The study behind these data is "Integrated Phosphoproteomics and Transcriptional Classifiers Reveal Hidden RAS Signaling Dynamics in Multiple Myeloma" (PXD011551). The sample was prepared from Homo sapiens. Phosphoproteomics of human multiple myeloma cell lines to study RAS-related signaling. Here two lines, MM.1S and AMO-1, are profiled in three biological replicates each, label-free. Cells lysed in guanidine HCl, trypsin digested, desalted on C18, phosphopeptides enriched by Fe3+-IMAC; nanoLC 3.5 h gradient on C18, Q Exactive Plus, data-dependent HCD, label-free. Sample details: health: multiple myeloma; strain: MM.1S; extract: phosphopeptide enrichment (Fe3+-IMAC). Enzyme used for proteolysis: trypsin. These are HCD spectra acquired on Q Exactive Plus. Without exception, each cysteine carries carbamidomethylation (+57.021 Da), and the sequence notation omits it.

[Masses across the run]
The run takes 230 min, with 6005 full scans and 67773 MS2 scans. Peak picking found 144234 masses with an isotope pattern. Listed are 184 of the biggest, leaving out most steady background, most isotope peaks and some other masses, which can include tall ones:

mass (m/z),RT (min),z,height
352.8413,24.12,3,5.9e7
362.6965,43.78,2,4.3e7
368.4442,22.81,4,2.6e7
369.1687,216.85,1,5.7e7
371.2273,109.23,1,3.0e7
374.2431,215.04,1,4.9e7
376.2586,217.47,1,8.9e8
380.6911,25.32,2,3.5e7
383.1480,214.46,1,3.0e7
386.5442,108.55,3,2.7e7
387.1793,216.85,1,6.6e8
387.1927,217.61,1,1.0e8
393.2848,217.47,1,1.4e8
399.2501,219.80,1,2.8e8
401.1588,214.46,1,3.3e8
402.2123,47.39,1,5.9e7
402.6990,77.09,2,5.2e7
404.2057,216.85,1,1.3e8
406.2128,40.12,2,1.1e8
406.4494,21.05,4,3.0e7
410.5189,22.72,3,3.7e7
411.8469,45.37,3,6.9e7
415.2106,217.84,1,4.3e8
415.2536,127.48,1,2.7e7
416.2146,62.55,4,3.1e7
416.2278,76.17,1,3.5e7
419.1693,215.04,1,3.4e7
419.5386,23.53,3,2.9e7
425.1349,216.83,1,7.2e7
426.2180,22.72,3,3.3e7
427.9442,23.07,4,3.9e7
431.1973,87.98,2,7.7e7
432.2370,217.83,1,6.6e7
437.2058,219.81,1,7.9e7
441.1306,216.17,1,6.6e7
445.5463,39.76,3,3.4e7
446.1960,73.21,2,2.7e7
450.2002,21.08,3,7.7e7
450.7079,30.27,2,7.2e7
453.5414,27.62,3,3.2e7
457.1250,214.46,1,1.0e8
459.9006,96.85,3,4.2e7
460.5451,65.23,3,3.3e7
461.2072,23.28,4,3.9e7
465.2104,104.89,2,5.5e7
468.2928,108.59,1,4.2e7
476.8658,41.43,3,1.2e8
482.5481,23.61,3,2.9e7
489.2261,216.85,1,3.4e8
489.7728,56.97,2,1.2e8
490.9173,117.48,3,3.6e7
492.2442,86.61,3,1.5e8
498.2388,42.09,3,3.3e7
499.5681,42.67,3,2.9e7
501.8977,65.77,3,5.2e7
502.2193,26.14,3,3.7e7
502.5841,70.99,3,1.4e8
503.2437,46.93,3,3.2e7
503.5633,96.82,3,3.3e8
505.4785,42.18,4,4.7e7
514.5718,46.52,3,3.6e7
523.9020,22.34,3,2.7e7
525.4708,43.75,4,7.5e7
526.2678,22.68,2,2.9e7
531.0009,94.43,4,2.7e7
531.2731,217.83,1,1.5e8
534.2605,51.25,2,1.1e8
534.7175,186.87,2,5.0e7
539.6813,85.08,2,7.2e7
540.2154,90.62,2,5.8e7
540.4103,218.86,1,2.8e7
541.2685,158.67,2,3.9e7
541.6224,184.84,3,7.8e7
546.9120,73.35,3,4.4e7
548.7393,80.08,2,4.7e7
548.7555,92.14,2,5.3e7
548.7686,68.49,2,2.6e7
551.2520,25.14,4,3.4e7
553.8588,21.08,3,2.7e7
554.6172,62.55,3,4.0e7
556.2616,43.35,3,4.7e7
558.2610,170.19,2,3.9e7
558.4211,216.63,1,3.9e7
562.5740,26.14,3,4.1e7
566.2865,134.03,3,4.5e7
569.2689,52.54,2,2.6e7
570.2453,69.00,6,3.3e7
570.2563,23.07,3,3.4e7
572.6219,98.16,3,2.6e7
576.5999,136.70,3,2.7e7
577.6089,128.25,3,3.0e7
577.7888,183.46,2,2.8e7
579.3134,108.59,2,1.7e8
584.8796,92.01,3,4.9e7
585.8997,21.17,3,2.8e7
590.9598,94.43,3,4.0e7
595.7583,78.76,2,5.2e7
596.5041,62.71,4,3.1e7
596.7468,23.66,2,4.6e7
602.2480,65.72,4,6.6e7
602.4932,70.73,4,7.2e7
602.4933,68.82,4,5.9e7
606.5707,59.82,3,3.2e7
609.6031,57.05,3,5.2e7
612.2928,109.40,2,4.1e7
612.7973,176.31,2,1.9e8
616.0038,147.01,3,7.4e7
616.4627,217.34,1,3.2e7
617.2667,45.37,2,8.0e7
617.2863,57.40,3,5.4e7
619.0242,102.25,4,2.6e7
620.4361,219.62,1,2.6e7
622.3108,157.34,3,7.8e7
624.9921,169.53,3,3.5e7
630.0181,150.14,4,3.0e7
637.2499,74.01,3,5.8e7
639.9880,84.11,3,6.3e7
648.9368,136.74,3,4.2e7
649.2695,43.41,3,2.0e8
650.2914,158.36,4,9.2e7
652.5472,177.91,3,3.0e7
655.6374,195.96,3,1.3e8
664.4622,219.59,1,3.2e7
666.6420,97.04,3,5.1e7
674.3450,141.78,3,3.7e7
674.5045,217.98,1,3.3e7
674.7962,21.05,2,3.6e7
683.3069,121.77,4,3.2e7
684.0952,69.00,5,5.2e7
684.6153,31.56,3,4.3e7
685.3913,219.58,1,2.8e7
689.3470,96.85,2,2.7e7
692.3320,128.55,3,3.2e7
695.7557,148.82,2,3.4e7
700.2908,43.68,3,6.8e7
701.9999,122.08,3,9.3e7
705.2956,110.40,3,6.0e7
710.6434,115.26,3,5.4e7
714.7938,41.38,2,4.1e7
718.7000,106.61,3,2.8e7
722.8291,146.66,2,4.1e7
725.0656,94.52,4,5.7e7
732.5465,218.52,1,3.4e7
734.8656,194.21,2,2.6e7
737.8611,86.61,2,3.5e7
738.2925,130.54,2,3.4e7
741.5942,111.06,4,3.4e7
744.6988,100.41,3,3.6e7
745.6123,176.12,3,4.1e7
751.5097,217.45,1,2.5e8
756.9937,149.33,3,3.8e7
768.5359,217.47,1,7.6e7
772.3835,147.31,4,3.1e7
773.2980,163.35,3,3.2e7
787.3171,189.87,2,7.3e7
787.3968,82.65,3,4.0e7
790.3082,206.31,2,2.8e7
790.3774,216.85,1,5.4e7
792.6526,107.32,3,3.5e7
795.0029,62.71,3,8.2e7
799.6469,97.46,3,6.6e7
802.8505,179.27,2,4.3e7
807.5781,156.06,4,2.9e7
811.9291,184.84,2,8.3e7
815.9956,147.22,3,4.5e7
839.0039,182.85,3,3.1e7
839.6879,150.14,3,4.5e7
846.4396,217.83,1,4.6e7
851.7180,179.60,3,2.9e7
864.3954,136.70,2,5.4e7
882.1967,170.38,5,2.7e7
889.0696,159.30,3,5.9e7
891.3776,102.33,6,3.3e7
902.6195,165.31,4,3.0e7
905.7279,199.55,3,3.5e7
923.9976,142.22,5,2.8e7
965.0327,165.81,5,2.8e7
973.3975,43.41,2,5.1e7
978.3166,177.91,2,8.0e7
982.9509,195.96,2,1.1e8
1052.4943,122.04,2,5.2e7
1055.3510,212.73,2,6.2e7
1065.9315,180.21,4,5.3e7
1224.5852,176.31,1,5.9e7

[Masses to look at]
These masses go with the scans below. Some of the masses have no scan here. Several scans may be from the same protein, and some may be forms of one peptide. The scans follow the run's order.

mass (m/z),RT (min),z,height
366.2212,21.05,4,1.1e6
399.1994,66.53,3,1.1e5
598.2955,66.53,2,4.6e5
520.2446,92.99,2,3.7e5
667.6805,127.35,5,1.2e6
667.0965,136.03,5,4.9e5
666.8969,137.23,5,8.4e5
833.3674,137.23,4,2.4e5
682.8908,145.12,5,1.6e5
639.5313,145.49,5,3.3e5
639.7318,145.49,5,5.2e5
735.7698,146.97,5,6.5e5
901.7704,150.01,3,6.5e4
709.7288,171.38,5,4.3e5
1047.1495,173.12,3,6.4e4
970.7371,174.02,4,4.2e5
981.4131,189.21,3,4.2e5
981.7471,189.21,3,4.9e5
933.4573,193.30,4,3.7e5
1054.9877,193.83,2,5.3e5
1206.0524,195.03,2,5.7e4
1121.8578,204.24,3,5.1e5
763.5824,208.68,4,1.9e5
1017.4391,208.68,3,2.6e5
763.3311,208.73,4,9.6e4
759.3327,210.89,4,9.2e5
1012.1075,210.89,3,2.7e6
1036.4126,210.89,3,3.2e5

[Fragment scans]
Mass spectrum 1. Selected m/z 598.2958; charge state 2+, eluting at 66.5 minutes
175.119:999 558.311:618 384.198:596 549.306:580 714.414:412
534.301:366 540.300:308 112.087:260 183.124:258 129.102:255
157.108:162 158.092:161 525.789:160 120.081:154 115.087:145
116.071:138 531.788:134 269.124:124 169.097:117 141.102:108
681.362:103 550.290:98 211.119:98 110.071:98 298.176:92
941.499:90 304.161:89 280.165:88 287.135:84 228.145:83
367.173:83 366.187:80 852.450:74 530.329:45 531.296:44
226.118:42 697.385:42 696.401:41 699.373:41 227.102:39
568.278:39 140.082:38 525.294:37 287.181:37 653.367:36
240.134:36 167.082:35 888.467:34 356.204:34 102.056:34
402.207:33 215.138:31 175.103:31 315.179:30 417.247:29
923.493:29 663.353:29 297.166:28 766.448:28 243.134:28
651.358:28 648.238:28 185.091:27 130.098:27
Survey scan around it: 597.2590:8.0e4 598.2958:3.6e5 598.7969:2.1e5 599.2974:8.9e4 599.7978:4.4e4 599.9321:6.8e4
Rank 1: RASS[+79.9663]PSLIER
Confidence: good
Other candidates: RAS[+79.9663]SPSLIER (speculative)
Positional isomers that this scan does not fully resolve.
Fragment annotation (first sequence): {"y1": 175.119, "b4-H3PO4": 384.198, "prec-H3PO4++": 549.306, "y6": 714.414, "internal-PSLIE": 540.300, "Imm-R-NH3": 112.087, "y1-H2O": 157.108, "y1-NH3": 158.092, "b7-H3PO4": 681.362, "b2-NH3": 211.119, "internal-PSL": 298.176, "y9-H3PO4": 941.499, "y2": 304.161, "internal-PSL-H2O": 280.165, "y2-NH3": 287.135, "b2": 228.145, "y4": 530.329, "y6-NH3": 697.385, "y6-H2O": 696.401, "b6-H3PO4": 568.278, "a3": 287.181, "internal-PS-H2O": 167.082, "Imm-E": 102.056, "internal-IE-CO": 215.138, "b3": 315.179, "y3": 417.247, "b9-H3PO4": 923.493, "b3-H2O": 297.166, "internal-IE": 243.134, "internal-PS": 185.091}

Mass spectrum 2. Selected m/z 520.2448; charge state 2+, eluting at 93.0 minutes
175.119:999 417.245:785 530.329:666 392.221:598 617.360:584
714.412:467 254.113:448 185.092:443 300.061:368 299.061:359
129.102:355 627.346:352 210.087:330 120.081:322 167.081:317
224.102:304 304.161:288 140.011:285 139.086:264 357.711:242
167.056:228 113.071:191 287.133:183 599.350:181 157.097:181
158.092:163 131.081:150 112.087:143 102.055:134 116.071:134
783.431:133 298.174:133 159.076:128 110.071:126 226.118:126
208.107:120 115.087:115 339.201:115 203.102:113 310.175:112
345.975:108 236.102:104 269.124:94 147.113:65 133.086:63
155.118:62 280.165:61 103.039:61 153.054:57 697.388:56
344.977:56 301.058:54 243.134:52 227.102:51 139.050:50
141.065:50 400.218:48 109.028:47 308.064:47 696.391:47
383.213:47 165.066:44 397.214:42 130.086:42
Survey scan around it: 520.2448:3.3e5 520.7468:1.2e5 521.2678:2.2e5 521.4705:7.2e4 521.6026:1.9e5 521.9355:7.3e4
Relative to scan 1, this peptide measures about 156.10 Da lighter. The peaks in common include scan 1's y1, y2, y3, y4 and y6. Moved by the same mass: scan 1's b3 to 159.076 (b2 here).
Rank 1: ASS[+79.9663]PSLIER
Confidence: firm
Fragment annotation: {"y1": 175.119, "y3": 417.245, "y4": 530.329, "y7-H3PO4++": 392.221, "y5": 617.360, "y6": 714.412, "internal-PS": 185.092, "internal-PS-H2O": 167.081, "y2": 304.161, "y6++": 357.711, "y2-NH3": 287.133, "y5-H2O": 599.350, "internal-PS-CO": 157.097, "y1-NH3": 158.092, "a2": 131.081, "Imm-R-NH3": 112.087, "Imm-E": 102.055, "y7-H3PO4": 783.431, "internal-PSL": 298.174, "b2": 159.076, "internal-PSL-H2O": 280.165, "y6-NH3": 697.388, "internal-IE": 243.134, "b2-H2O": 141.065, "y3-NH3": 400.218, "b3-H2O": 308.064}

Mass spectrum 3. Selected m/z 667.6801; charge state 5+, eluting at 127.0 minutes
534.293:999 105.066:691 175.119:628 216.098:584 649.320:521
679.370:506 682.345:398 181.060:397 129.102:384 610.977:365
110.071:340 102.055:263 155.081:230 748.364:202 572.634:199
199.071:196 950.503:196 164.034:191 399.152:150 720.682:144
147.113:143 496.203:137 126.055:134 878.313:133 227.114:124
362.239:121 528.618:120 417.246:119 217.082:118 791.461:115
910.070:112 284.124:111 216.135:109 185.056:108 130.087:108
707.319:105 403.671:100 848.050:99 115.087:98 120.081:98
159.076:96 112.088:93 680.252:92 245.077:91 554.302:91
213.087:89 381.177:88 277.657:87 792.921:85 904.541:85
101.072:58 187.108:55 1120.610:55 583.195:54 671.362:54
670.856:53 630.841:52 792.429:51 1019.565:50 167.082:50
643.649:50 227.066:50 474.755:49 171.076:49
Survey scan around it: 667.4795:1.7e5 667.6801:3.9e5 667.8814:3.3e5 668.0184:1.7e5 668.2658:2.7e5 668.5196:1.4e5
Rank 1: SQPPGEDS[+79.9663]DTDVDDDS[+79.9663]RPPGRPAEVHLER via the M+1 peak
Confidence: tentative
Other candidates: SQPPGEDS[+79.9663]DT[+79.9663]DVDDDSRPPGRPAEVHLER via the M+1 peak (speculative); SQPPGEDSDT[+79.9663]DVDDDS[+79.9663]RPPGRPAEVHLER via the M+1 peak (speculative)
Positional isomers that this scan does not fully resolve.
Fragment annotation (first sequence): {"y1": 175.119, "b2": 216.098, "y12++": 679.370, "Imm-H": 110.071, "Imm-E": 102.055, "b2-NH3": 199.071, "y8": 950.503, "internal-PGED": 399.152, "internal-PPGED": 496.203, "y3": 417.246, "internal-PGE": 284.124, "Imm-R-NH3": 112.088, "y4": 554.302, "internal-PPGE": 381.177, "y4++": 277.657, "Imm-Q": 101.072, "y12-NH3++ isotope": 671.362, "y12-NH3++": 670.856, "y11++": 630.841}

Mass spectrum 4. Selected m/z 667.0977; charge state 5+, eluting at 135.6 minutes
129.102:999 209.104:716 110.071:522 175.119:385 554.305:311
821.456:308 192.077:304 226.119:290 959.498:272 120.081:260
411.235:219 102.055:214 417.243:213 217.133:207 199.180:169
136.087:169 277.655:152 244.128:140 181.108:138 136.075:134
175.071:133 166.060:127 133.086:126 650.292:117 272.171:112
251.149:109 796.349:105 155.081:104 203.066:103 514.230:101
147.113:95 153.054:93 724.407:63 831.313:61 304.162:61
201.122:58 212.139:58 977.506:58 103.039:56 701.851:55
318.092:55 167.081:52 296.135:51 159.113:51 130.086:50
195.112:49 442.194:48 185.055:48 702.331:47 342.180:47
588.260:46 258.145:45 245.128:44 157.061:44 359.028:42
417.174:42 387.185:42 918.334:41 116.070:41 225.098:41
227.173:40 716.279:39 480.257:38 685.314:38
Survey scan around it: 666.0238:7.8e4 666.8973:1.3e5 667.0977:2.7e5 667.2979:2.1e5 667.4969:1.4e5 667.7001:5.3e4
Rank 1: AHSEKDQPPFGDSDDSVEADKSS[+79.9663]PGIHLER via the M+1 peak
Confidence: tentative
Other candidates: AHSEKDQPPFGDSDDSVEADKS[+79.9663]SPGIHLER via the M+1 peak (speculative); AHSEKDQPPFGDSDDS[+79.9663]VEADKSSPGIHLER via the M+1 peak (speculative)
Positional isomers that this scan does not fully resolve.
Fragment annotation (first sequence): {"b2": 209.104, "Imm-H": 110.071, "y1": 175.119, "y4": 554.305, "y7": 821.456, "internal-QP": 226.119, "Imm-F": 120.081, "y7++": 411.235, "Imm-E": 102.055, "y3": 417.243, "internal-PF-CO": 217.133, "y4++": 277.655, "internal-KD": 244.128, "a2": 181.108, "internal-DS-CO": 175.071, "b6-H2O": 650.292, "internal-IH": 251.149, "b7": 796.349, "internal-PG": 155.081, "internal-DS": 203.066, "internal-PPFGD": 514.230, "y6": 724.407, "y2": 304.162, "y9-H3PO4": 977.506, "internal-DSD": 318.092, "b3": 296.135, "internal-PP": 195.112, "internal-DS-H2O": 185.055, "internal-PPF": 342.180, "internal-EK": 258.145, "internal-PF": 245.128, "internal-PFGD": 417.174, "internal-SVEA": 387.185, "internal-HS": 225.098}

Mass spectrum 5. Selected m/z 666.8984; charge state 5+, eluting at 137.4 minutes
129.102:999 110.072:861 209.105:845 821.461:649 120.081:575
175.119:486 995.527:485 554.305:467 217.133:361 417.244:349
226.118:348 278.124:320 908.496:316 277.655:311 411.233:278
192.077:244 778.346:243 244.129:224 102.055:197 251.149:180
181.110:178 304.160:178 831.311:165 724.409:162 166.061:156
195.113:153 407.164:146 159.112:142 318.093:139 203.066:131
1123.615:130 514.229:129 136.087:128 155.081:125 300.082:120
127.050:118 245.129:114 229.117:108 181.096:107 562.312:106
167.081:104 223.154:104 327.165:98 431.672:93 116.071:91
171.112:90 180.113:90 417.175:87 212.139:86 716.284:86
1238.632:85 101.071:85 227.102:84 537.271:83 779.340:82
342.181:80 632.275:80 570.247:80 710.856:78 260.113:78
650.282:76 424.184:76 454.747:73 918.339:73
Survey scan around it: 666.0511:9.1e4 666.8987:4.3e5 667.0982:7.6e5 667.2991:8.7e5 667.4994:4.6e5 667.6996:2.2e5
Rank 1: AHS[+79.9663]EKDQPPFGDSDDSVEADKSSPGIHLER
Confidence: good
Other candidates: AHSEKDQPPFGDS[+79.9663]DDSVEADKSSPGIHLER (speculative); AHSEKDQPPFGDSDDS[+79.9663]VEADKSSPGIHLER (speculative)
Positional isomers that this scan does not fully resolve.
Fragment annotation (first sequence): {"Imm-H": 110.072, "b2": 209.105, "y7": 821.461, "Imm-F": 120.081, "y1": 175.119, "y9": 995.527, "y4": 554.305, "internal-PF-CO": 217.133, "y3": 417.244, "internal-QP": 226.118, "b3-H3PO4": 278.124, "y8": 908.496, "y4++": 277.655, "y7++": 411.233, "b7-H3PO4": 778.346, "internal-KD": 244.129, "Imm-E": 102.055, "internal-IH": 251.149, "a2": 181.110, "y2": 304.160, "y6": 724.409, "internal-PP": 195.113, "b4-H3PO4": 407.164, "internal-DSD": 318.093, "internal-DS": 203.066, "y10": 1123.615, "internal-PPFGD": 514.229, "internal-PG": 155.081, "internal-DSD-H2O": 300.082, "internal-PF": 245.129, "internal-VE": 229.117, "y10++": 562.312, "internal-IH-CO": 223.154, "internal-GI": 171.112, "internal-PFGD": 417.175, "y11": 1238.632, "Imm-Q": 101.071, "y4-NH3": 537.271, "internal-PPF": 342.181, "y13-H2O++": 710.856, "b6-H3PO4": 650.282, "y8++": 454.747}

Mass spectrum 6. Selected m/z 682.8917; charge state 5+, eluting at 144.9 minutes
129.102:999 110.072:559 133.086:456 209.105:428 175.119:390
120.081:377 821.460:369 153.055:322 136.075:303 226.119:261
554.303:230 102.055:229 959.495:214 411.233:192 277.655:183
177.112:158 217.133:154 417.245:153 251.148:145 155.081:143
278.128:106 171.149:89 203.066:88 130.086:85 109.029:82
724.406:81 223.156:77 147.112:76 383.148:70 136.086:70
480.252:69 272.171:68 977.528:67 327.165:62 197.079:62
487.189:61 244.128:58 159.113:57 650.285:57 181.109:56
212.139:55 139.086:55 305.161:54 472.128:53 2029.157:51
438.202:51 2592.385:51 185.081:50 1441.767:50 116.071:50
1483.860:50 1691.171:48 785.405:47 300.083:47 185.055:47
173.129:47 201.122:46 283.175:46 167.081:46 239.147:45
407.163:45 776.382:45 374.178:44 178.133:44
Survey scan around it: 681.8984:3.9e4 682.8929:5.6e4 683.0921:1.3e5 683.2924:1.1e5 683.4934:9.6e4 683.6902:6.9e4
Against scan 5, the neutral mass is about 79.97 Da heavier. The peaks in common include scan 5's b2, y1, y3, y4, y4++, y6, y7 and y7++.
Rank 1: AHS[+79.9663]EKDQPPFGDSDDSVEADKSS[+79.9663]PGIHLER
Confidence: tentative
Other candidates: AHS[+79.9663]EKDQPPFGDSDDSVEADKS[+79.9663]SPGIHLER (speculative); AHS[+79.9663]EKDQPPFGDSDDS[+79.9663]VEADKSSPGIHLER (speculative); AHS[+79.9663]EKDQPPFGDS[+79.9663]DDSVEADKSSPGIHLER (speculative)
Positional isomers that this scan does not fully resolve.
Fragment annotation (first sequence): {"Imm-H": 110.072, "b2": 209.105, "y1": 175.119, "Imm-F": 120.081, "y7": 821.460, "y4": 554.303, "Imm-E": 102.055, "y7++": 411.233, "y4++": 277.655, "y3": 417.245, "b3-H3PO4": 278.128, "y6": 724.406, "y9-H3PO4": 977.528, "b8++": 487.189, "b6-H3PO4": 650.285, "a2": 181.109, "b8-H3PO4++": 438.202, "b4-H3PO4": 407.163}

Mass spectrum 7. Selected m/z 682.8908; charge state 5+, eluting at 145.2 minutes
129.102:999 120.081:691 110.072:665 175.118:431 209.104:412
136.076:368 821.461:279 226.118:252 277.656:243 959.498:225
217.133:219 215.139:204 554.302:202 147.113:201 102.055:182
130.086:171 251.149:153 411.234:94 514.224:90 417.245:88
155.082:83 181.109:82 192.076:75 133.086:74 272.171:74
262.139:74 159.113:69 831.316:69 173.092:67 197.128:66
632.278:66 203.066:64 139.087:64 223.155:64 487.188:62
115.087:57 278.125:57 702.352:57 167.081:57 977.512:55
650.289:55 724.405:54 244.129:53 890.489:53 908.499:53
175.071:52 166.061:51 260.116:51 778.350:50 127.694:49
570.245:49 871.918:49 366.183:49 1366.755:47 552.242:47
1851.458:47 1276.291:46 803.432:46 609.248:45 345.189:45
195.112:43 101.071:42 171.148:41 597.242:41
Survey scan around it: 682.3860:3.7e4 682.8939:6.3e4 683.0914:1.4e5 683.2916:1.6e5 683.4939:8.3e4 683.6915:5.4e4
Rank 1: AHS[+79.9663]EKDQPPFGDSDDSVEADKS[+79.9663]SPGIHLER
Confidence: speculative
Other candidates: AHS[+79.9663]EKDQPPFGDSDDSVEADKSS[+79.9663]PGIHLER (speculative); AHS[+79.9663]EKDQPPFGDSDDS[+79.9663]VEADKSSPGIHLER (speculative); AHS[+79.9663]EKDQPPFGDS[+79.9663]DDSVEADKSSPGIHLER (speculative)
Positional isomers that this scan does not fully resolve.
Fragment annotation (first sequence): {"Imm-F": 120.081, "Imm-H": 110.072, "y1": 175.118, "b2": 209.104, "y7": 821.461, "internal-QP": 226.118, "y4++": 277.656, "y4": 554.302, "Imm-E": 102.055, "internal-IH": 251.149, "y7++": 411.234, "y3": 417.245, "internal-PG": 155.082, "a2": 181.109, "internal-DS": 203.066, "internal-IH-CO": 223.155, "b8++": 487.188, "b3-H3PO4": 278.125, "y9-H3PO4": 977.512, "b6-H3PO4": 650.289, "y6": 724.405, "internal-KD": 244.129, "y8-H2O": 890.489, "y8": 908.499, "internal-DS-CO": 175.071, "b7-H3PO4": 778.350, "b10++": 609.248, "internal-PP": 195.112, "Imm-Q": 101.071}

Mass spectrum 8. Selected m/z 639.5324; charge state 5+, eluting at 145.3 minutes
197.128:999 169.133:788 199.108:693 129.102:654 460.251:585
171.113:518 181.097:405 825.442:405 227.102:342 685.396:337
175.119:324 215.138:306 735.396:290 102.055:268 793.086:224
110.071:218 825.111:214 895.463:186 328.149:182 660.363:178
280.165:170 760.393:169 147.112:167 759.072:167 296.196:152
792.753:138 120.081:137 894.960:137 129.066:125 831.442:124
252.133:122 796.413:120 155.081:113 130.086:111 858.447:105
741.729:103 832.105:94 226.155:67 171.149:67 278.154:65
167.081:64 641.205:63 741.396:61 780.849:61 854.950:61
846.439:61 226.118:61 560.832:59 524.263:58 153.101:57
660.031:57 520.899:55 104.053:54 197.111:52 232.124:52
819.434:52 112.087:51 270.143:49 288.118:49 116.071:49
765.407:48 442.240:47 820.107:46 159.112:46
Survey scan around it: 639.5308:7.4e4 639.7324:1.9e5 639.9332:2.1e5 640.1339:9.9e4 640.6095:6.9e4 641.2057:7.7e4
Rank 1: TPEPVVPTAPELRPSTSTDRPVT[+79.9663]PKPTSR
Confidence: tentative
Other candidates: TPEPVVPTAPELRPS[+79.9663]TSTDRPVTPKPTSR (speculative); TPEPVVPTAPELRPSTS[+79.9663]TDRPVTPKPTSR (speculative); TPEPVVPTAPELRPST[+79.9663]STDRPVTPKPTSR (speculative)
Positional isomers that this scan does not fully resolve.
Fragment annotation (first sequence): {"b2": 199.108, "y4": 460.251, "a2": 171.113, "b2-H2O": 181.097, "y6": 685.396, "y1": 175.119, "Imm-E": 102.055, "b3": 328.149, "internal-PVV": 296.196, "internal-PTA-H2O": 252.133, "y16-H3PO4++": 854.950, "y10-H3PO4++": 560.832, "b5": 524.263, "Imm-R-NH3": 112.087, "internal-PTA": 270.143, "y4-H2O": 442.240}

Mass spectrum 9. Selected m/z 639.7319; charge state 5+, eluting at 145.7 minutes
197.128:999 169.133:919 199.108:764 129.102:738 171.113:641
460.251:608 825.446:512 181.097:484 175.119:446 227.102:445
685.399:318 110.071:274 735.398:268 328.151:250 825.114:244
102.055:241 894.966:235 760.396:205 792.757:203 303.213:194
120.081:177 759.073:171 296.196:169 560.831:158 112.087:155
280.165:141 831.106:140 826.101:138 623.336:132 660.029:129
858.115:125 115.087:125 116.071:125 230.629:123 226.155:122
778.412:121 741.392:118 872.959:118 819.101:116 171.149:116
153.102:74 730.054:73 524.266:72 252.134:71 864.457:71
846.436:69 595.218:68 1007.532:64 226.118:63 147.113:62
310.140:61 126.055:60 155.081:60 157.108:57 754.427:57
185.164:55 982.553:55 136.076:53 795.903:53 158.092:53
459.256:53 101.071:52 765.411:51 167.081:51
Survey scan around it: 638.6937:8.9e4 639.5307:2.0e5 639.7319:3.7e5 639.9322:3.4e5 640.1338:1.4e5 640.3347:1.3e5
Rank 1: TPEPVVPTAPELRPSTSTDRPVT[+79.9663]PKPTSR via the M+1 peak
Confidence: tentative
Other candidates: TPEPVVPT[+79.9663]APELRPSTSTDRPVTPKPTSR via the M+1 peak (speculative); TPEPVVPTAPELRPS[+79.9663]TSTDRPVTPKPTSR via the M+1 peak (speculative); TPEPVVPTAPELRPSTS[+79.9663]TDRPVTPKPTSR via the M+1 peak (speculative)
Positional isomers that this scan does not fully resolve.
Fragment annotation (first sequence): {"b2": 199.108, "a2": 171.113, "y4": 460.251, "b2-H2O": 181.097, "y1": 175.119, "y6": 685.399, "b3": 328.151, "Imm-E": 102.055, "internal-PVV": 296.196, "y10-H3PO4++": 560.831, "Imm-R-NH3": 112.087, "b6": 623.336, "y4++": 230.629, "b5": 524.266, "b3-H2O": 310.140, "y1-H2O": 157.108, "y1-NH3": 158.092}

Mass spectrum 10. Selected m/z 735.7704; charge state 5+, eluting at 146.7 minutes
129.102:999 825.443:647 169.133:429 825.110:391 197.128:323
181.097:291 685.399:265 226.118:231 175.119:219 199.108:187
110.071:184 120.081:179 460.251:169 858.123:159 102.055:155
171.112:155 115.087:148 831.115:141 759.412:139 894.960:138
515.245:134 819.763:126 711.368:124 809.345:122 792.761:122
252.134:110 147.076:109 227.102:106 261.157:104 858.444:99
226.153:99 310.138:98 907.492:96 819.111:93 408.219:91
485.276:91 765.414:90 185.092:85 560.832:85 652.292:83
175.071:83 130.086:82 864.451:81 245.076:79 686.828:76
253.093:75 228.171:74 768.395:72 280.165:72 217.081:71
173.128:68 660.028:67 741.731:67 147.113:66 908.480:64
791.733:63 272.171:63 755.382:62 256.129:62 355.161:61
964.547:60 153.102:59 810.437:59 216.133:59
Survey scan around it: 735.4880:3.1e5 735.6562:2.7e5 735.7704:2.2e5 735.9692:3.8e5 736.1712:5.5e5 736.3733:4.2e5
Rank 1: SSVKT[+79.9663]PEPVVPTAPELRPSTSTDRPVT[+79.9663]PKPTSR
Confidence: fair
Other candidates: SS[+79.9663]VKTPEPVVPTAPELRPSTSTDRPVT[+79.9663]PKPTSR (speculative); S[+79.9663]SVKTPEPVVPTAPELRPSTSTDRPVT[+79.9663]PKPTSR (speculative)
Positional isomers that this scan does not fully resolve.
Fragment annotation (first sequence): {"y6": 685.399, "y1": 175.119, "y4": 460.251, "Imm-E": 102.055, "b7-H3PO4": 711.368, "b7": 809.345, "a2": 147.076, "b9-H3PO4": 907.492, "b5-H3PO4": 485.276, "y10-H3PO4++": 560.832, "b2": 175.071, "y21+++": 791.733, "b3-H2O": 256.129}

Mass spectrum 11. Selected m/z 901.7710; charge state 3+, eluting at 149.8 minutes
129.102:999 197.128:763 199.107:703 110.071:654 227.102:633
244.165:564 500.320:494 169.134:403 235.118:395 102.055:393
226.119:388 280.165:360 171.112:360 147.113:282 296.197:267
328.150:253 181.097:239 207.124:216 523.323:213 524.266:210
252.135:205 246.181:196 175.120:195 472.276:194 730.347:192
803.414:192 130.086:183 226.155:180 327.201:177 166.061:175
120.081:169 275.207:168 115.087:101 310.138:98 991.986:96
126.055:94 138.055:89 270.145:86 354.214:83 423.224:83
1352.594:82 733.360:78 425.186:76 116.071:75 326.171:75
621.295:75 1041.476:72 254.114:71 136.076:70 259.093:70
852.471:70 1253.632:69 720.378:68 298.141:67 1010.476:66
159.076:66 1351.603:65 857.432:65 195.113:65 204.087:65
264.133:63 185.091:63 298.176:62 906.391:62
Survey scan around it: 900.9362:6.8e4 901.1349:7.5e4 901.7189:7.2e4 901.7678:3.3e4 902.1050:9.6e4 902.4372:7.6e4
Rank 1: TPEPVVPTAPEPHPTTSTDQPVT[+79.9663]PK
Confidence: good
Fragment annotation: {"y1-H2O": 129.102, "b2": 199.107, "Imm-H": 110.071, "y2": 244.165, "Imm-E": 102.055, "internal-VPT-H2O": 280.165, "a2": 171.112, "y1": 147.113, "internal-PVV": 296.197, "b3": 328.150, "b2-H2O": 181.097, "y5-H3PO4": 523.323, "b5": 524.266, "internal-PTA-H2O": 252.135, "b8-H2O": 803.414, "y1-NH3": 130.086, "y2-H2O": 226.155, "y3-H3PO4": 327.201, "b3-H2O": 310.138, "y19-H3PO4++": 991.986, "internal-PTA": 270.145, "internal-PEPV": 423.224, "y3": 425.186, "internal-EPV": 326.171, "y5": 621.295, "y4-NH3++": 254.114, "y12-H3PO4": 1253.632, "internal-APE": 298.141, "y12": 1351.603, "y16-H3PO4++": 857.432, "y3-H2O++": 204.087, "internal-VPT": 298.176}

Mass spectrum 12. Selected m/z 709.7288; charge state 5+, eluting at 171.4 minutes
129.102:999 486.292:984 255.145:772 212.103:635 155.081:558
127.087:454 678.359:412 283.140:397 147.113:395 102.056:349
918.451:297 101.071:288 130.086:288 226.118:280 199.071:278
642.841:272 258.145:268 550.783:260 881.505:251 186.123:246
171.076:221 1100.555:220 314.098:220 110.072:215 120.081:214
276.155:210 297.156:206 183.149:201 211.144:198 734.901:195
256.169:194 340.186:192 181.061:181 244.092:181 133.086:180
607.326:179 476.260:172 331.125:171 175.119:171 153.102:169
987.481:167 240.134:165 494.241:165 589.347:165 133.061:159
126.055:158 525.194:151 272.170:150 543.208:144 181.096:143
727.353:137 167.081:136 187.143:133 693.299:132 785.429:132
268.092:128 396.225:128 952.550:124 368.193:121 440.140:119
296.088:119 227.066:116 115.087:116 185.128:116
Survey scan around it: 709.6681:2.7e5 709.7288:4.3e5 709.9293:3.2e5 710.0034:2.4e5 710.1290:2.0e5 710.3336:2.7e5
Rank 1: GPGAPGLAHLQES[+79.9663]QAGS[+79.9663]DTDVEEGKAPQAVPLEK via the M+1 peak
Confidence: tentative
Other candidates: GPGAPGLAHLQES[+79.9663]QAGSDT[+79.9663]DVEEGKAPQAVPLEK via the M+1 peak (speculative); GPGAPGLAHLQESQAGS[+79.9663]DT[+79.9663]DVEEGKAPQAVPLEK via the M+1 peak (speculative)
Positional isomers that this scan does not fully resolve.
Fragment annotation (first sequence): {"y1-H2O": 129.102, "y4": 486.292, "a4": 255.145, "b3": 212.103, "b2": 155.081, "a2": 127.087, "b4": 283.140, "y1": 147.113, "Imm-E": 102.056, "Imm-Q": 101.071, "y1-NH3": 130.086, "internal-PGA": 226.118, "y2-H2O": 258.145, "y8": 881.505, "Imm-H": 110.072, "y2": 276.155, "internal-APQ": 297.156, "internal-PLE": 340.186, "internal-PGLAH": 476.260, "internal-PGLAHL": 589.347, "internal-PQAV": 396.225, "y9": 952.550, "internal-APQA": 368.193}

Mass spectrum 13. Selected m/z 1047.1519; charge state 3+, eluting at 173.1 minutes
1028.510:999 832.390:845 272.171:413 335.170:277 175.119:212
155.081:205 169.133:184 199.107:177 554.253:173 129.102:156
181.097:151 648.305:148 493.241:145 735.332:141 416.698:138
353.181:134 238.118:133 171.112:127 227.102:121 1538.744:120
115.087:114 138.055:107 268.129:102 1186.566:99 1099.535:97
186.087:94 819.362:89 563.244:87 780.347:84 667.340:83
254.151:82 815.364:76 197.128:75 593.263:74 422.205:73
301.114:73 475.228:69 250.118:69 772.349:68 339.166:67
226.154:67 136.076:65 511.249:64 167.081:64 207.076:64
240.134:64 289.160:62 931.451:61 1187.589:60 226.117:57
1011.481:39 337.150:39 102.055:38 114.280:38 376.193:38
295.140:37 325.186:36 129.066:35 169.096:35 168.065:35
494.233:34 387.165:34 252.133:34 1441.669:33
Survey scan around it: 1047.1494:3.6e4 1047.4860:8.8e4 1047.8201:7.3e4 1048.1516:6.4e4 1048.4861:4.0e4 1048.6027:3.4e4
Rank 1: GQASS[+79.9663]PTPEPGVGAGDLPGPTSAPVPSGSQSGGR
Confidence: tentative
Other candidates: GQASSPT[+79.9663]PEPGVGAGDLPGPTSAPVPSGSQSGGR (speculative); GQAS[+79.9663]SPTPEPGVGAGDLPGPTSAPVPSGSQSGGR (speculative)
Positional isomers that this scan does not fully resolve.
Fragment annotation (first sequence): {"y11": 1028.510, "y9": 832.390, "y1": 175.119, "internal-PG": 155.081, "internal-PV-CO": 169.133, "internal-PT": 199.107, "internal-PT-H2O": 181.097, "y7": 648.305, "y8": 735.332, "y9++": 416.698, "internal-PGPT": 353.181, "internal-PT-CO": 171.112, "internal-PE": 227.102, "y17": 1538.744, "y13": 1186.566, "y12": 1099.535, "b2": 186.087, "internal-PGV": 254.151, "y9-NH3": 815.364, "internal-PV": 197.128, "internal-GAGD": 301.114, "internal-PGPTSA": 511.249, "y3": 289.160, "y10": 931.451, "y11-NH3": 1011.481, "Imm-E": 102.055, "y4": 376.193, "internal-GA": 129.066, "internal-AP": 169.096, "internal-PGP": 252.133}

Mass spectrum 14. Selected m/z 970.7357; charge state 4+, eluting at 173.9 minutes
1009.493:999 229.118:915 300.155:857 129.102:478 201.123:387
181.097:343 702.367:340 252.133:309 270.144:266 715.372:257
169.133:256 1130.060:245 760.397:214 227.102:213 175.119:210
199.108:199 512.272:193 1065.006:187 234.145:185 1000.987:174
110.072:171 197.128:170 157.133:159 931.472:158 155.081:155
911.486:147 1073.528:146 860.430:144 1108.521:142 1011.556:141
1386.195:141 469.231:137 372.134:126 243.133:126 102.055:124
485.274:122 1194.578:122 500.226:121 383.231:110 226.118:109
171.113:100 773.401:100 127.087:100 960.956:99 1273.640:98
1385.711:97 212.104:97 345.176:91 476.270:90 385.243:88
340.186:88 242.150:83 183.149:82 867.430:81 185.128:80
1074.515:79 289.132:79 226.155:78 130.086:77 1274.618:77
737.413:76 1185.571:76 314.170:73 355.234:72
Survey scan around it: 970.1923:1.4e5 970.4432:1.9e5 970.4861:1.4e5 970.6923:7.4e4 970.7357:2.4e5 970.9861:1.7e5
Rank 1: S[+79.9663]SVKTPETVVPTALELQPSTSTDRPVTSEPTSQATR via the M+2 peak
Confidence: tentative
Other candidates: SSVKT[+79.9663]PETVVPTALELQPSTSTDRPVTSEPTSQATR via the M+2 peak (speculative); SS[+79.9663]VKTPETVVPTALELQPSTSTDRPVTSEPTSQATR via the M+2 peak (speculative); SSVKTPET[+79.9663]VVPTALELQPSTSTDRPVTSEPTSQATR via the M+2 peak (speculative)
Positional isomers that this scan does not fully resolve.
Fragment annotation (first sequence): {"y19++": 1009.493, "internal-PTA-H2O": 252.133, "internal-PTA": 270.144, "y13++": 715.372, "y21++": 1130.060, "y7": 760.397, "y1": 175.119, "internal-PTALE": 512.272, "b20-NH3++": 1065.006, "y19-NH3++": 1000.987, "b9-H3PO4": 911.486, "b20++": 1073.528, "b10": 1108.521, "Imm-E": 102.055, "b5-H3PO4": 485.274, "y22++": 1194.578, "internal-PTAL": 383.231, "y18++": 960.956, "y12": 1273.640, "y26++": 1385.711, "y22-H2O++": 1185.571, "internal-ALE": 314.170}

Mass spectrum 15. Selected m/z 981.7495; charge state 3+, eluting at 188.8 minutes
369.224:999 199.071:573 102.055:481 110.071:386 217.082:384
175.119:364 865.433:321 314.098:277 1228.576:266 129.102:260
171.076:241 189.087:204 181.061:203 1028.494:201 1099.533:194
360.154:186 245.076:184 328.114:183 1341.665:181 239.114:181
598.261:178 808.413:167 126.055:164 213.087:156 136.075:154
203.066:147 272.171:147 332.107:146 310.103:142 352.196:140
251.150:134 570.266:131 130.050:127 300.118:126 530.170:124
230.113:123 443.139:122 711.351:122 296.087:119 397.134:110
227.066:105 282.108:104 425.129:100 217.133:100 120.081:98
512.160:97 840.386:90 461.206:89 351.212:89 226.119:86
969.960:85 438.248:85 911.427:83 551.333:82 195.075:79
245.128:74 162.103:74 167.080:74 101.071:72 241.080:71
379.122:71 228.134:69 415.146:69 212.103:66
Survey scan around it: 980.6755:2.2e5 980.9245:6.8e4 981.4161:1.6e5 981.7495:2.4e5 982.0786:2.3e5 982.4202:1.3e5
Rank 1: ESEDSETQPFDTHLEAYGPCLS[+79.9663]PPR via the M+1 peak
Confidence: fair
Fragment annotation: {"y3": 369.224, "b2-H2O": 199.071, "a1": 102.055, "Imm-H": 110.071, "b2": 217.082, "y1": 175.119, "y8-H3PO4": 865.433, "internal-SED-H2O": 314.098, "y11-H3PO4": 1228.576, "a2": 189.087, "y9-H3PO4": 1028.494, "y10-H3PO4": 1099.533, "internal-PFD": 360.154, "internal-ED": 245.076, "b3-H2O": 328.114, "y12-H3PO4": 1341.665, "internal-TH": 239.114, "internal-PFDTH": 598.261, "y7-H3PO4": 808.413, "Imm-Y": 136.075, "internal-DS": 203.066, "y2": 272.171, "internal-SED": 332.107, "y3-NH3": 352.196, "internal-HL": 251.150, "b5-H2O": 530.170, "internal-TQ": 230.113, "b4-H2O": 443.139, "y6-H3PO4": 711.351, "internal-ED-H2O": 227.066, "internal-PF-CO": 217.133, "Imm-F": 120.081, "internal-PFDT": 461.206, "y3-H2O": 351.212, "internal-QP": 226.119, "y17-H3PO4++": 969.960, "y4-H3PO4": 438.248, "y5-H3PO4": 551.333, "internal-PF": 245.128, "Imm-Q": 101.071, "internal-TQ-H2O": 212.103}

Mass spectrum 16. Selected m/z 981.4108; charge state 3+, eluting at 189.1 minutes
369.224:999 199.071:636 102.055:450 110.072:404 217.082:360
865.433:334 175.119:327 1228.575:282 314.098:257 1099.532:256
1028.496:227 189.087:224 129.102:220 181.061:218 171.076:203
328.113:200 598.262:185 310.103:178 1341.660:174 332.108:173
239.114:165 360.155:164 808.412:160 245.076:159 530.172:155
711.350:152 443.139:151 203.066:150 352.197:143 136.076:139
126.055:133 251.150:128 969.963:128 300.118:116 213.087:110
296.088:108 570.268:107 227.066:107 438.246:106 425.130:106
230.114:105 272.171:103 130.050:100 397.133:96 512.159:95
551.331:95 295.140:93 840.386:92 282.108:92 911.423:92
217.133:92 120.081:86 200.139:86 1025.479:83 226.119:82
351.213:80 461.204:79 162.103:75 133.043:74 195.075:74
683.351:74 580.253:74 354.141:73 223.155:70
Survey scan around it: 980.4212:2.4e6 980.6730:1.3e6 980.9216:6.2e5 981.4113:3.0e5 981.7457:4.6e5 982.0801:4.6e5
Rank 1: ESEDSETQPFDTHLEAYGPCLS[+79.9663]PPR
Confidence: firm
Fragment annotation: {"y3": 369.224, "b2-H2O": 199.071, "a1": 102.055, "Imm-H": 110.072, "b2": 217.082, "y8-H3PO4": 865.433, "y1": 175.119, "y11-H3PO4": 1228.575, "internal-SED-H2O": 314.098, "y10-H3PO4": 1099.532, "y9-H3PO4": 1028.496, "a2": 189.087, "b3-H2O": 328.113, "internal-PFDTH": 598.262, "y12-H3PO4": 1341.660, "internal-SED": 332.108, "internal-TH": 239.114, "internal-PFD": 360.155, "y7-H3PO4": 808.412, "internal-ED": 245.076, "b5-H2O": 530.172, "y6-H3PO4": 711.350, "b4-H2O": 443.139, "internal-DS": 203.066, "y3-NH3": 352.197, "Imm-Y": 136.076, "internal-HL": 251.150, "y17-H3PO4++": 969.963, "internal-ED-H2O": 227.066, "y4-H3PO4": 438.246, "internal-TQ": 230.114, "y2": 272.171, "y5-H3PO4": 551.331, "Imm-F": 120.081, "internal-QP": 226.119, "y3-H2O": 351.213, "internal-PFDT": 461.204, "Imm-C(cam)": 133.043, "internal-DTH": 354.141, "internal-HL-CO": 223.155}

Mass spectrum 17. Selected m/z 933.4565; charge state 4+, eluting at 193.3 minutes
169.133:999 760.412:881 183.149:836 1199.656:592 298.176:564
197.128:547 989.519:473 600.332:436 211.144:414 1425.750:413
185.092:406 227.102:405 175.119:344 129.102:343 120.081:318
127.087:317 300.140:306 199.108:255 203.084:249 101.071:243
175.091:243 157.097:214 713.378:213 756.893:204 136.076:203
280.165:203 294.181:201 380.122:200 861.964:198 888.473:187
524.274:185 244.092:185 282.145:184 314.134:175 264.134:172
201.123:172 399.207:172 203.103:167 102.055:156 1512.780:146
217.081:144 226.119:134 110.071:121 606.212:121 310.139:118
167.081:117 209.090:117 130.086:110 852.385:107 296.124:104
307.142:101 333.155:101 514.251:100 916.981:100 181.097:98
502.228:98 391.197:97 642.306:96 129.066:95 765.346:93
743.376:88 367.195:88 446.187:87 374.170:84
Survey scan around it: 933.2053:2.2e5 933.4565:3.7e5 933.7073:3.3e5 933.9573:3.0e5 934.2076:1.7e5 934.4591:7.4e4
Rank 1: AMPVPTTPEFQS[+79.9663]PVTTDQPISPEPITQPSCIKR via the M+1 peak
Confidence: tentative
Other candidates: AMPVPTT[+79.9663]PEFQSPVTTDQPISPEPITQPSCIKR via the M+1 peak (speculative); AMPVPT[+79.9663]TPEFQSPVTTDQPISPEPITQPSCIKR via the M+1 peak (speculative); AMPVPTTPEFQSPVT[+79.9663]TDQPISPEPITQPSCIKR via the M+1 peak (speculative)
Positional isomers that this scan does not fully resolve.
Fragment annotation (first sequence): {"y6": 760.412, "y10": 1199.656, "internal-VPT": 298.176, "y8": 989.519, "y10++": 600.332, "y12": 1425.750, "y1": 175.119, "Imm-F": 120.081, "b3": 300.140, "b2": 203.084, "Imm-Q": 101.071, "a2": 175.091, "y12++": 713.378, "y13++": 756.893, "internal-VPT-H2O": 280.165, "internal-PVP": 294.181, "y15++": 861.964, "y7": 888.473, "internal-PISPE": 524.274, "internal-SPE": 314.134, "b4": 399.207, "Imm-E": 102.055, "y13": 1512.780, "internal-SPE-H2O": 296.124, "internal-PVTTD": 514.251, "y16-H2O++": 916.981, "internal-PEFQ": 502.228, "internal-PVTTDQ": 642.306, "internal-TTDQ": 446.187, "internal-PEF": 374.170}

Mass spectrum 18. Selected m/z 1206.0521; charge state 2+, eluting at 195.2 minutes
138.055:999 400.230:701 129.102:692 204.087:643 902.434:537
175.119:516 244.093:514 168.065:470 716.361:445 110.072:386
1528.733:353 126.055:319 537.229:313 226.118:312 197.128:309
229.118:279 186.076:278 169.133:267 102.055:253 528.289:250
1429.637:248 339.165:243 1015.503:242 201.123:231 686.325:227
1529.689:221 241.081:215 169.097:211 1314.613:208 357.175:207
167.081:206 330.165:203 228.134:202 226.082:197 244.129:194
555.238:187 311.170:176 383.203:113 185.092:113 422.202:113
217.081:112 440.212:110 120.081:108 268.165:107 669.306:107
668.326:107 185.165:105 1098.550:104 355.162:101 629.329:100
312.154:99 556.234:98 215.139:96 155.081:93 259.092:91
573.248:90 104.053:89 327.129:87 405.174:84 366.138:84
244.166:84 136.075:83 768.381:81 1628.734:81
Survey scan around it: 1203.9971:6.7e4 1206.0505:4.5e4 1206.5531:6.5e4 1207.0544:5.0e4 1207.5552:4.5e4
Rank 1: ENLTDLVVDTDT[+79.9663]LGESTQPQR
Confidence: fair
Other candidates: ENLTDLVVDT[+79.9663]DTLGESTQPQR (speculative)
Positional isomers that this scan does not fully resolve.
Fragment annotation (first sequence): {"y3": 400.230, "y8": 902.434, "y1": 175.119, "b2": 244.093, "y6": 716.361, "y14-H3PO4": 1528.733, "internal-QP": 226.118, "internal-LT-H2O": 197.128, "internal-DL": 229.118, "a1": 102.055, "y4": 528.289, "y13-H3PO4": 1429.637, "b3-H2O": 339.165, "y9": 1015.503, "internal-DL-CO": 201.123, "b6": 686.325, "y12-H3PO4": 1314.613, "b3": 357.175, "internal-LTD": 330.165, "internal-NL": 228.134, "b2-H2O": 226.082, "b5-H2O": 555.238, "y3-NH3": 383.203, "internal-TD": 217.081, "b4-H2O": 440.212, "b6-NH3": 669.306, "b6-H2O": 668.326, "y10-H3PO4": 1098.550, "y5": 629.329, "internal-LTD-H2O": 312.154, "b5-NH3": 556.234, "internal-LT": 215.139, "b5": 573.248, "b7-NH3": 768.381}

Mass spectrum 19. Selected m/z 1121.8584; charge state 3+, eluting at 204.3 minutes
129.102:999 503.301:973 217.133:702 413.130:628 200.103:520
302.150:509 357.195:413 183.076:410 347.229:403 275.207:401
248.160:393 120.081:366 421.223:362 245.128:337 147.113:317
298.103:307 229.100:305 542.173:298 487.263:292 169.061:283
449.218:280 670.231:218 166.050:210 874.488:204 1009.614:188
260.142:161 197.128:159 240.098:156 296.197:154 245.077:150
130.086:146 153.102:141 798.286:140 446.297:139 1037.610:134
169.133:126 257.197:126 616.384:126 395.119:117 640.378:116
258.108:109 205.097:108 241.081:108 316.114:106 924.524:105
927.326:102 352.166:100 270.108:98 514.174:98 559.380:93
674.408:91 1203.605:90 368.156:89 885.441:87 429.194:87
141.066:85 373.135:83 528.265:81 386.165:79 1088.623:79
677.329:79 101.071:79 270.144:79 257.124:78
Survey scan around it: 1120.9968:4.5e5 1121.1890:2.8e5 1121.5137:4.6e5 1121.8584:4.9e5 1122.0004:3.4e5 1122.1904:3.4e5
Rank 1: AQPFGFIDS[+79.9663]DTDAEEERIPAT[+79.9663]PVVIPMKK via the M+2 peak
Confidence: speculative
Other candidates: AQPFGFIDSDT[+79.9663]DAEEERIPAT[+79.9663]PVVIPMKK via the M+2 peak (speculative); AQPFGFIDS[+79.9663]DT[+79.9663]DAEEERIPATPVVIPMKK via the M+2 peak (speculative)
Positional isomers that this scan does not fully resolve.
Fragment annotation (first sequence): {"y1-H2O": 129.102, "y4": 503.301, "b2": 200.103, "internal-PFG": 302.150, "internal-PMK": 357.195, "b2-NH3": 183.076, "y2": 275.207, "Imm-F": 120.081, "y1": 147.113, "internal-DAE-H2O": 298.103, "internal-PFGF": 449.218, "internal-PVV": 296.197, "y1-NH3": 130.086, "y2-H2O": 257.197, "y5": 616.384, "internal-DAE": 316.114, "internal-FGF": 352.166, "internal-PFGFID": 677.329, "Imm-Q": 101.071}

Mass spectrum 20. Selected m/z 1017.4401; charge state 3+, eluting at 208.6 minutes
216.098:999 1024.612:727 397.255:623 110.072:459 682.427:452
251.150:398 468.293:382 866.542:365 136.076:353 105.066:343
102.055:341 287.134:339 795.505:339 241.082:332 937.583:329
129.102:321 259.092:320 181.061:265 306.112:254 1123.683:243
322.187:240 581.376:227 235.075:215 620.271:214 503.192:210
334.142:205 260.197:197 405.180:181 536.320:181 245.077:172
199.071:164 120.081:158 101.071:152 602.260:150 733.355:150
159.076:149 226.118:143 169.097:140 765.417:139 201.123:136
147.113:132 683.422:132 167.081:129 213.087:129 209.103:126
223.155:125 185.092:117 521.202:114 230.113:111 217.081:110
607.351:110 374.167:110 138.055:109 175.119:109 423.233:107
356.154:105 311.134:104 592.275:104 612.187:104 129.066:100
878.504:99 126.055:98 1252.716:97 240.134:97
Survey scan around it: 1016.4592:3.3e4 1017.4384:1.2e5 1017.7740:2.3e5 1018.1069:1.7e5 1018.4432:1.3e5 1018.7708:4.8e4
Rank 1: SQASM[+15.9949]VINS[+79.9663]DT[+79.9663]DDEEEVSAALTLAHLK
Confidence: firm
Fragment annotation: {"b2": 216.098, "y10": 1024.612, "y3": 397.255, "Imm-H": 110.072, "y6": 682.427, "internal-HL": 251.150, "y4": 468.293, "y8": 866.542, "Imm-E": 102.055, "b3": 287.134, "y7": 795.505, "internal-EE-H2O": 241.082, "y9": 937.583, "y1-H2O": 129.102, "internal-EE": 259.092, "internal-ASM[+15.9949]": 306.112, "y11": 1123.683, "internal-LAH": 322.187, "y5": 581.376, "internal-SM[+15.9949]": 235.075, "b6": 620.271, "b5-H2O": 503.192, "internal-SM[+15.9949]V": 334.142, "y2": 260.197, "internal-ASM[+15.9949]V": 405.180, "internal-DE": 245.077, "b2-NH3": 199.071, "Imm-Q": 101.071, "b6-H2O": 602.260, "b7": 733.355, "internal-AS": 159.076, "y1": 147.113, "internal-AH": 209.103, "internal-HL-CO": 223.155, "b5": 521.202, "internal-SAA": 230.113, "internal-DE-CO": 217.081, "b4": 374.167, "internal-TLAH": 423.233, "b4-H2O": 356.154, "a6": 592.275, "y12": 1252.716}

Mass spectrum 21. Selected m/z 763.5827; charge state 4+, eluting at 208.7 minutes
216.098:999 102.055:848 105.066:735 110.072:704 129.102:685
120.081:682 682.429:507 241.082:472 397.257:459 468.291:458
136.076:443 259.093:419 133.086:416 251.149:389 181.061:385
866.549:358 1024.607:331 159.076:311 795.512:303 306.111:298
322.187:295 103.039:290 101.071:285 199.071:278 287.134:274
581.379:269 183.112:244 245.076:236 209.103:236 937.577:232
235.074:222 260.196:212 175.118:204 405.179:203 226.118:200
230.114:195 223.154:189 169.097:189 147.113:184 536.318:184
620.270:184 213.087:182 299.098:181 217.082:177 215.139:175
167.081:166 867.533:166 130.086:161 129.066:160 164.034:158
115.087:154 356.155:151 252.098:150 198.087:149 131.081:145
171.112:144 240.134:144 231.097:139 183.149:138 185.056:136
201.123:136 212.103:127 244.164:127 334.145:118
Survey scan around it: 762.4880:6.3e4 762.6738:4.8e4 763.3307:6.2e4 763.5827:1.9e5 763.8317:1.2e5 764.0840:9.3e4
Rank 1: SQASM[+15.9949]VINS[+79.9663]DT[+79.9663]DDEEEVSAALTLAHLK via the M+1 peak
Confidence: fair
Other candidates: SQAS[+79.9663]M[+15.9949]VINS[+79.9663]DTDDEEEVSAALTLAHLK via the M+1 peak (speculative); SQAS[+79.9663]M[+15.9949]VINSDT[+79.9663]DDEEEVSAALTLAHLK via the M+1 peak (speculative)
Positional isomers that this scan does not fully resolve.
Fragment annotation (first sequence): {"b2": 216.098, "Imm-E": 102.055, "Imm-H": 110.072, "y1-H2O": 129.102, "y6": 682.429, "y3": 397.257, "y4": 468.291, "y8": 866.549, "y10": 1024.607, "y7": 795.512, "internal-ASM[+15.9949]": 306.111, "internal-LAH": 322.187, "Imm-Q": 101.071, "b2-NH3": 199.071, "b3": 287.134, "y5": 581.379, "y9": 937.577, "y2": 260.196, "internal-ASM[+15.9949]V": 405.179, "internal-SAA": 230.114, "y1": 147.113, "b6": 620.270, "y1-NH3": 130.086, "b4-H2O": 356.155, "b2-H2O": 198.087, "internal-SAA-H2O": 212.103, "internal-SM[+15.9949]V": 334.145}

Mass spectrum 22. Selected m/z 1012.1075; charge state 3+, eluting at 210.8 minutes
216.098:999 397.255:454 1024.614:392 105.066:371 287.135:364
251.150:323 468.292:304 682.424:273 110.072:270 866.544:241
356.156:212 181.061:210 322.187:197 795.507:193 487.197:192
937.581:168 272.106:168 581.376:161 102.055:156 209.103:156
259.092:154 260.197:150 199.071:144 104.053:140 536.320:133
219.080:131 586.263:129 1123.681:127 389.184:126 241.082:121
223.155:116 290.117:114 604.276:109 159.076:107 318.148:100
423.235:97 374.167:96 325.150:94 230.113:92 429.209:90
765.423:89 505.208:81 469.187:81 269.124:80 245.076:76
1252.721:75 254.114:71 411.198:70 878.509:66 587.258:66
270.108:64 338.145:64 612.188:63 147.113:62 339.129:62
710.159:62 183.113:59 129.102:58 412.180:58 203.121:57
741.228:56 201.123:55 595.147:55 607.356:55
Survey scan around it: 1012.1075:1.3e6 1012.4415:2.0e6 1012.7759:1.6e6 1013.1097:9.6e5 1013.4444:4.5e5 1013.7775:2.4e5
Compared with scan 20, the neutral mass is about 16.00 Da lighter. Recurring here: scan 20's y5, y6, y7, y8, y9, y10, y11 and y12. Shifted by that mass: scan 20's b5 to 505.208, b6 to 604.276.
Rank 1: SQASMVINS[+79.9663]DT[+79.9663]DDEEEVSAALTLAHLK
Confidence: firm
Fragment annotation: {"b2": 216.098, "y3": 397.255, "y10": 1024.614, "b3": 287.135, "internal-HL": 251.150, "y4": 468.292, "y6": 682.424, "Imm-H": 110.072, "y8": 866.544, "b4-H2O": 356.156, "internal-LAH": 322.187, "y7": 795.507, "b5-H2O": 487.197, "y9": 937.581, "internal-ASM-H2O": 272.106, "y5": 581.376, "Imm-E": 102.055, "internal-AH": 209.103, "internal-EE": 259.092, "y2": 260.197, "b2-NH3": 199.071, "Imm-M": 104.053, "internal-SM": 219.080, "b6-H2O": 586.263, "y11": 1123.681, "internal-ASMV": 389.184, "internal-EE-H2O": 241.082, "internal-HL-CO": 223.155, "internal-ASM": 290.117, "b6": 604.276, "internal-AS": 159.076, "internal-SMV": 318.148, "internal-TLAH": 423.235, "b4": 374.167, "internal-SAA": 230.113, "b5": 505.208, "b3-H2O": 269.124, "internal-DE": 245.076, "y12": 1252.721, "b3-NH3": 270.108, "y1": 147.113, "y1-H2O": 129.102}

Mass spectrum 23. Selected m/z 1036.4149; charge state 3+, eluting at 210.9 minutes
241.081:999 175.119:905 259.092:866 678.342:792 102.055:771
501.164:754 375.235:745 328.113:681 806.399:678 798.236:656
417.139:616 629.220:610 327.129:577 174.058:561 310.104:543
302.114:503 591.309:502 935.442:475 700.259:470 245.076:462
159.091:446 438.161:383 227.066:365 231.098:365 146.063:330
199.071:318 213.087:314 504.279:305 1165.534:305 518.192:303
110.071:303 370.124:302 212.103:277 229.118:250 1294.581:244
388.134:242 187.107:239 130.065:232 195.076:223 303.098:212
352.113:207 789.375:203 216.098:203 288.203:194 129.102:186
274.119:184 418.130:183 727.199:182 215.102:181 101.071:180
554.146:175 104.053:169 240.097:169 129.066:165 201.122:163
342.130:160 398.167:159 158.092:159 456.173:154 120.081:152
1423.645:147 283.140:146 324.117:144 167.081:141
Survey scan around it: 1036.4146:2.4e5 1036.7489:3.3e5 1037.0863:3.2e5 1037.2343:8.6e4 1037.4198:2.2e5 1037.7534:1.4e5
Rank 1: [+42.0106]-MEDT[+79.9663]QAIDWDVEEEEETEQSSESLR
Confidence: firm
Fragment annotation: {"internal-EE-H2O": 241.081, "y1": 175.119, "internal-EE": 259.092, "y6": 678.342, "Imm-E": 102.055, "b4-H3PO4": 501.164, "y3": 375.235, "y7": 806.399, "b6": 798.236, "internal-DWD": 417.139, "b5-H3PO4": 629.220, "b1": 174.058, "internal-DW": 302.114, "y5": 591.309, "y8": 935.442, "b6-H3PO4": 700.259, "internal-ED": 245.076, "Imm-W": 159.091, "internal-ED-H2O": 227.066, "internal-ET": 231.098, "a1": 146.063, "internal-ET-H2O": 213.087, "y4": 504.279, "y10": 1165.534, "internal-EEE-H2O": 370.124, "internal-ID": 229.118, "y11": 1294.581, "internal-EEE": 388.134, "internal-DV-CO": 187.107, "b2": 303.098, "y7-NH3": 789.375, "internal-QS": 216.098, "y2": 288.203, "internal-DW-CO": 274.119, "b3": 418.130, "b5": 727.199, "internal-DV": 215.102, "Imm-Q": 101.071, "internal-EDT[+79.9663]Q": 554.146, "Imm-M": 104.053, "internal-SL": 201.122, "y1-NH3": 158.092}

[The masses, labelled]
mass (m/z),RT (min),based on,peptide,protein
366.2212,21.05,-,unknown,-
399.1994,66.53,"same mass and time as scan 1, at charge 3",RASS[+79.9663]PSLIER (site uncertain),C1orf226
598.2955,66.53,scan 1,RASS[+79.9663]PSLIER (site uncertain),C1orf226
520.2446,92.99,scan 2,ASS[+79.9663]PSLIER,C1orf226
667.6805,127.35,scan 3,SQPPGEDS[+79.9663]DTDVDDDS[+79.9663]RPPGRPAEVHLER via the M+1 peak (site uncertain),MDC1
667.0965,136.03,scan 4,AHSEKDQPPFGDSDDSVEADKSS[+79.9663]PGIHLER via the M+1 peak (site uncertain),MDC1
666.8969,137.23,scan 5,AHS[+79.9663]EKDQPPFGDSDDSVEADKSSPGIHLER (site uncertain),MDC1
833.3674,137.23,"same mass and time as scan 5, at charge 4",AHS[+79.9663]EKDQPPFGDSDDSVEADKSSPGIHLER (site uncertain),MDC1
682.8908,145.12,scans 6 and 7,AHS[+79.9663]EKDQPPFGDSDDSVEADKSS[+79.9663]PGIHLER (site uncertain),MDC1
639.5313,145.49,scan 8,TPEPVVPTAPELRPSTSTDRPVT[+79.9663]PKPTSR (uncertain),"MDC1, if the peptide is right"
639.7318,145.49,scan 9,TPEPVVPTAPELRPSTSTDRPVT[+79.9663]PKPTSR via the M+1 peak (site uncertain),MDC1
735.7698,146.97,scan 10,SSVKT[+79.9663]PEPVVPTAPELRPSTSTDRPVT[+79.9663]PKPTSR (uncertain),"MDC1, if the peptide is right"
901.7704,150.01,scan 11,TPEPVVPTAPEPHPTTSTDQPVT[+79.9663]PK,MDC1
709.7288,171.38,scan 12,GPGAPGLAHLQES[+79.9663]QAGS[+79.9663]DTDVEEGKAPQAVPLEK via the M+1 peak (site uncertain),MDC1
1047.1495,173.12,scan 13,GQASS[+79.9663]PTPEPGVGAGDLPGPTSAPVPSGSQSGGR (site uncertain),MDC1
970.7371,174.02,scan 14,S[+79.9663]SVKTPETVVPTALELQPSTSTDRPVTSEPTSQATR via the M+2 peak (site uncertain),MDC1
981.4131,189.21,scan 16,ESEDSETQPFDTHLEAYGPCLS[+79.9663]PPR,MDC1
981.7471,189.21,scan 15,ESEDSETQPFDTHLEAYGPCLS[+79.9663]PPR via the M+1 peak (uncertain),"MDC1, if the peptide is right"
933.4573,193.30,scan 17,AMPVPTTPEFQS[+79.9663]PVTTDQPISPEPITQPSCIKR via the M+1 peak (site uncertain),MDC1
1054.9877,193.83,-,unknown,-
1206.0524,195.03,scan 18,ENLTDLVVDTDT[+79.9663]LGESTQPQR (site uncertain),MDC1
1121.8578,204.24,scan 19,AQPFGFIDS[+79.9663]DTDAEEERIPAT[+79.9663]PVVIPMKK via the M+2 peak (only a guess),"MDC1, if the peptide is right"
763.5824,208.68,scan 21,SQASM[+15.9949]VINS[+79.9663]DT[+79.9663]DDEEEVSAALTLAHLK via the M+1 peak (site uncertain),MDC1
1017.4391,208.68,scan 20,SQASM[+15.9949]VINS[+79.9663]DT[+79.9663]DDEEEVSAALTLAHLK,MDC1
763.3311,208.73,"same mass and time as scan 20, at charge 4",SQASM[+15.9949]VINS[+79.9663]DT[+79.9663]DDEEEVSAALTLAHLK,MDC1
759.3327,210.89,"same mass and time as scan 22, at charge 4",SQASMVINS[+79.9663]DT[+79.9663]DDEEEVSAALTLAHLK,MDC1
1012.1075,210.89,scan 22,SQASMVINS[+79.9663]DT[+79.9663]DDEEEVSAALTLAHLK,MDC1
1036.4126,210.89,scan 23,[+42.0106]-MEDT[+79.9663]QAIDWDVEEEEETEQSSESLR,MDC1

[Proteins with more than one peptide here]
- Scans 1 and 2: 2 peptides of Uncharacterized protein C1orf226 (C1orf226, A1L170). These scans cover residues 220-229 of its 272 residues.
- Scans 3, 4, 5, 6, 9, 11, 12, 13, 14, 16, 17, 18, 20, 21, 22 and 23: 12 peptides of Mediator of DNA damage checkpoint protein 1 (MDC1, Q14676). These scans cover residues 1-25, 292-320, 360-420, 483-512, 643-663, 759-783, 960-993, 1194-1229, 1280-1308, 1608-1632 and 1691-1723 of its 2089 residues. Scans 7, 8, 10, 15 and 19 may belong here too.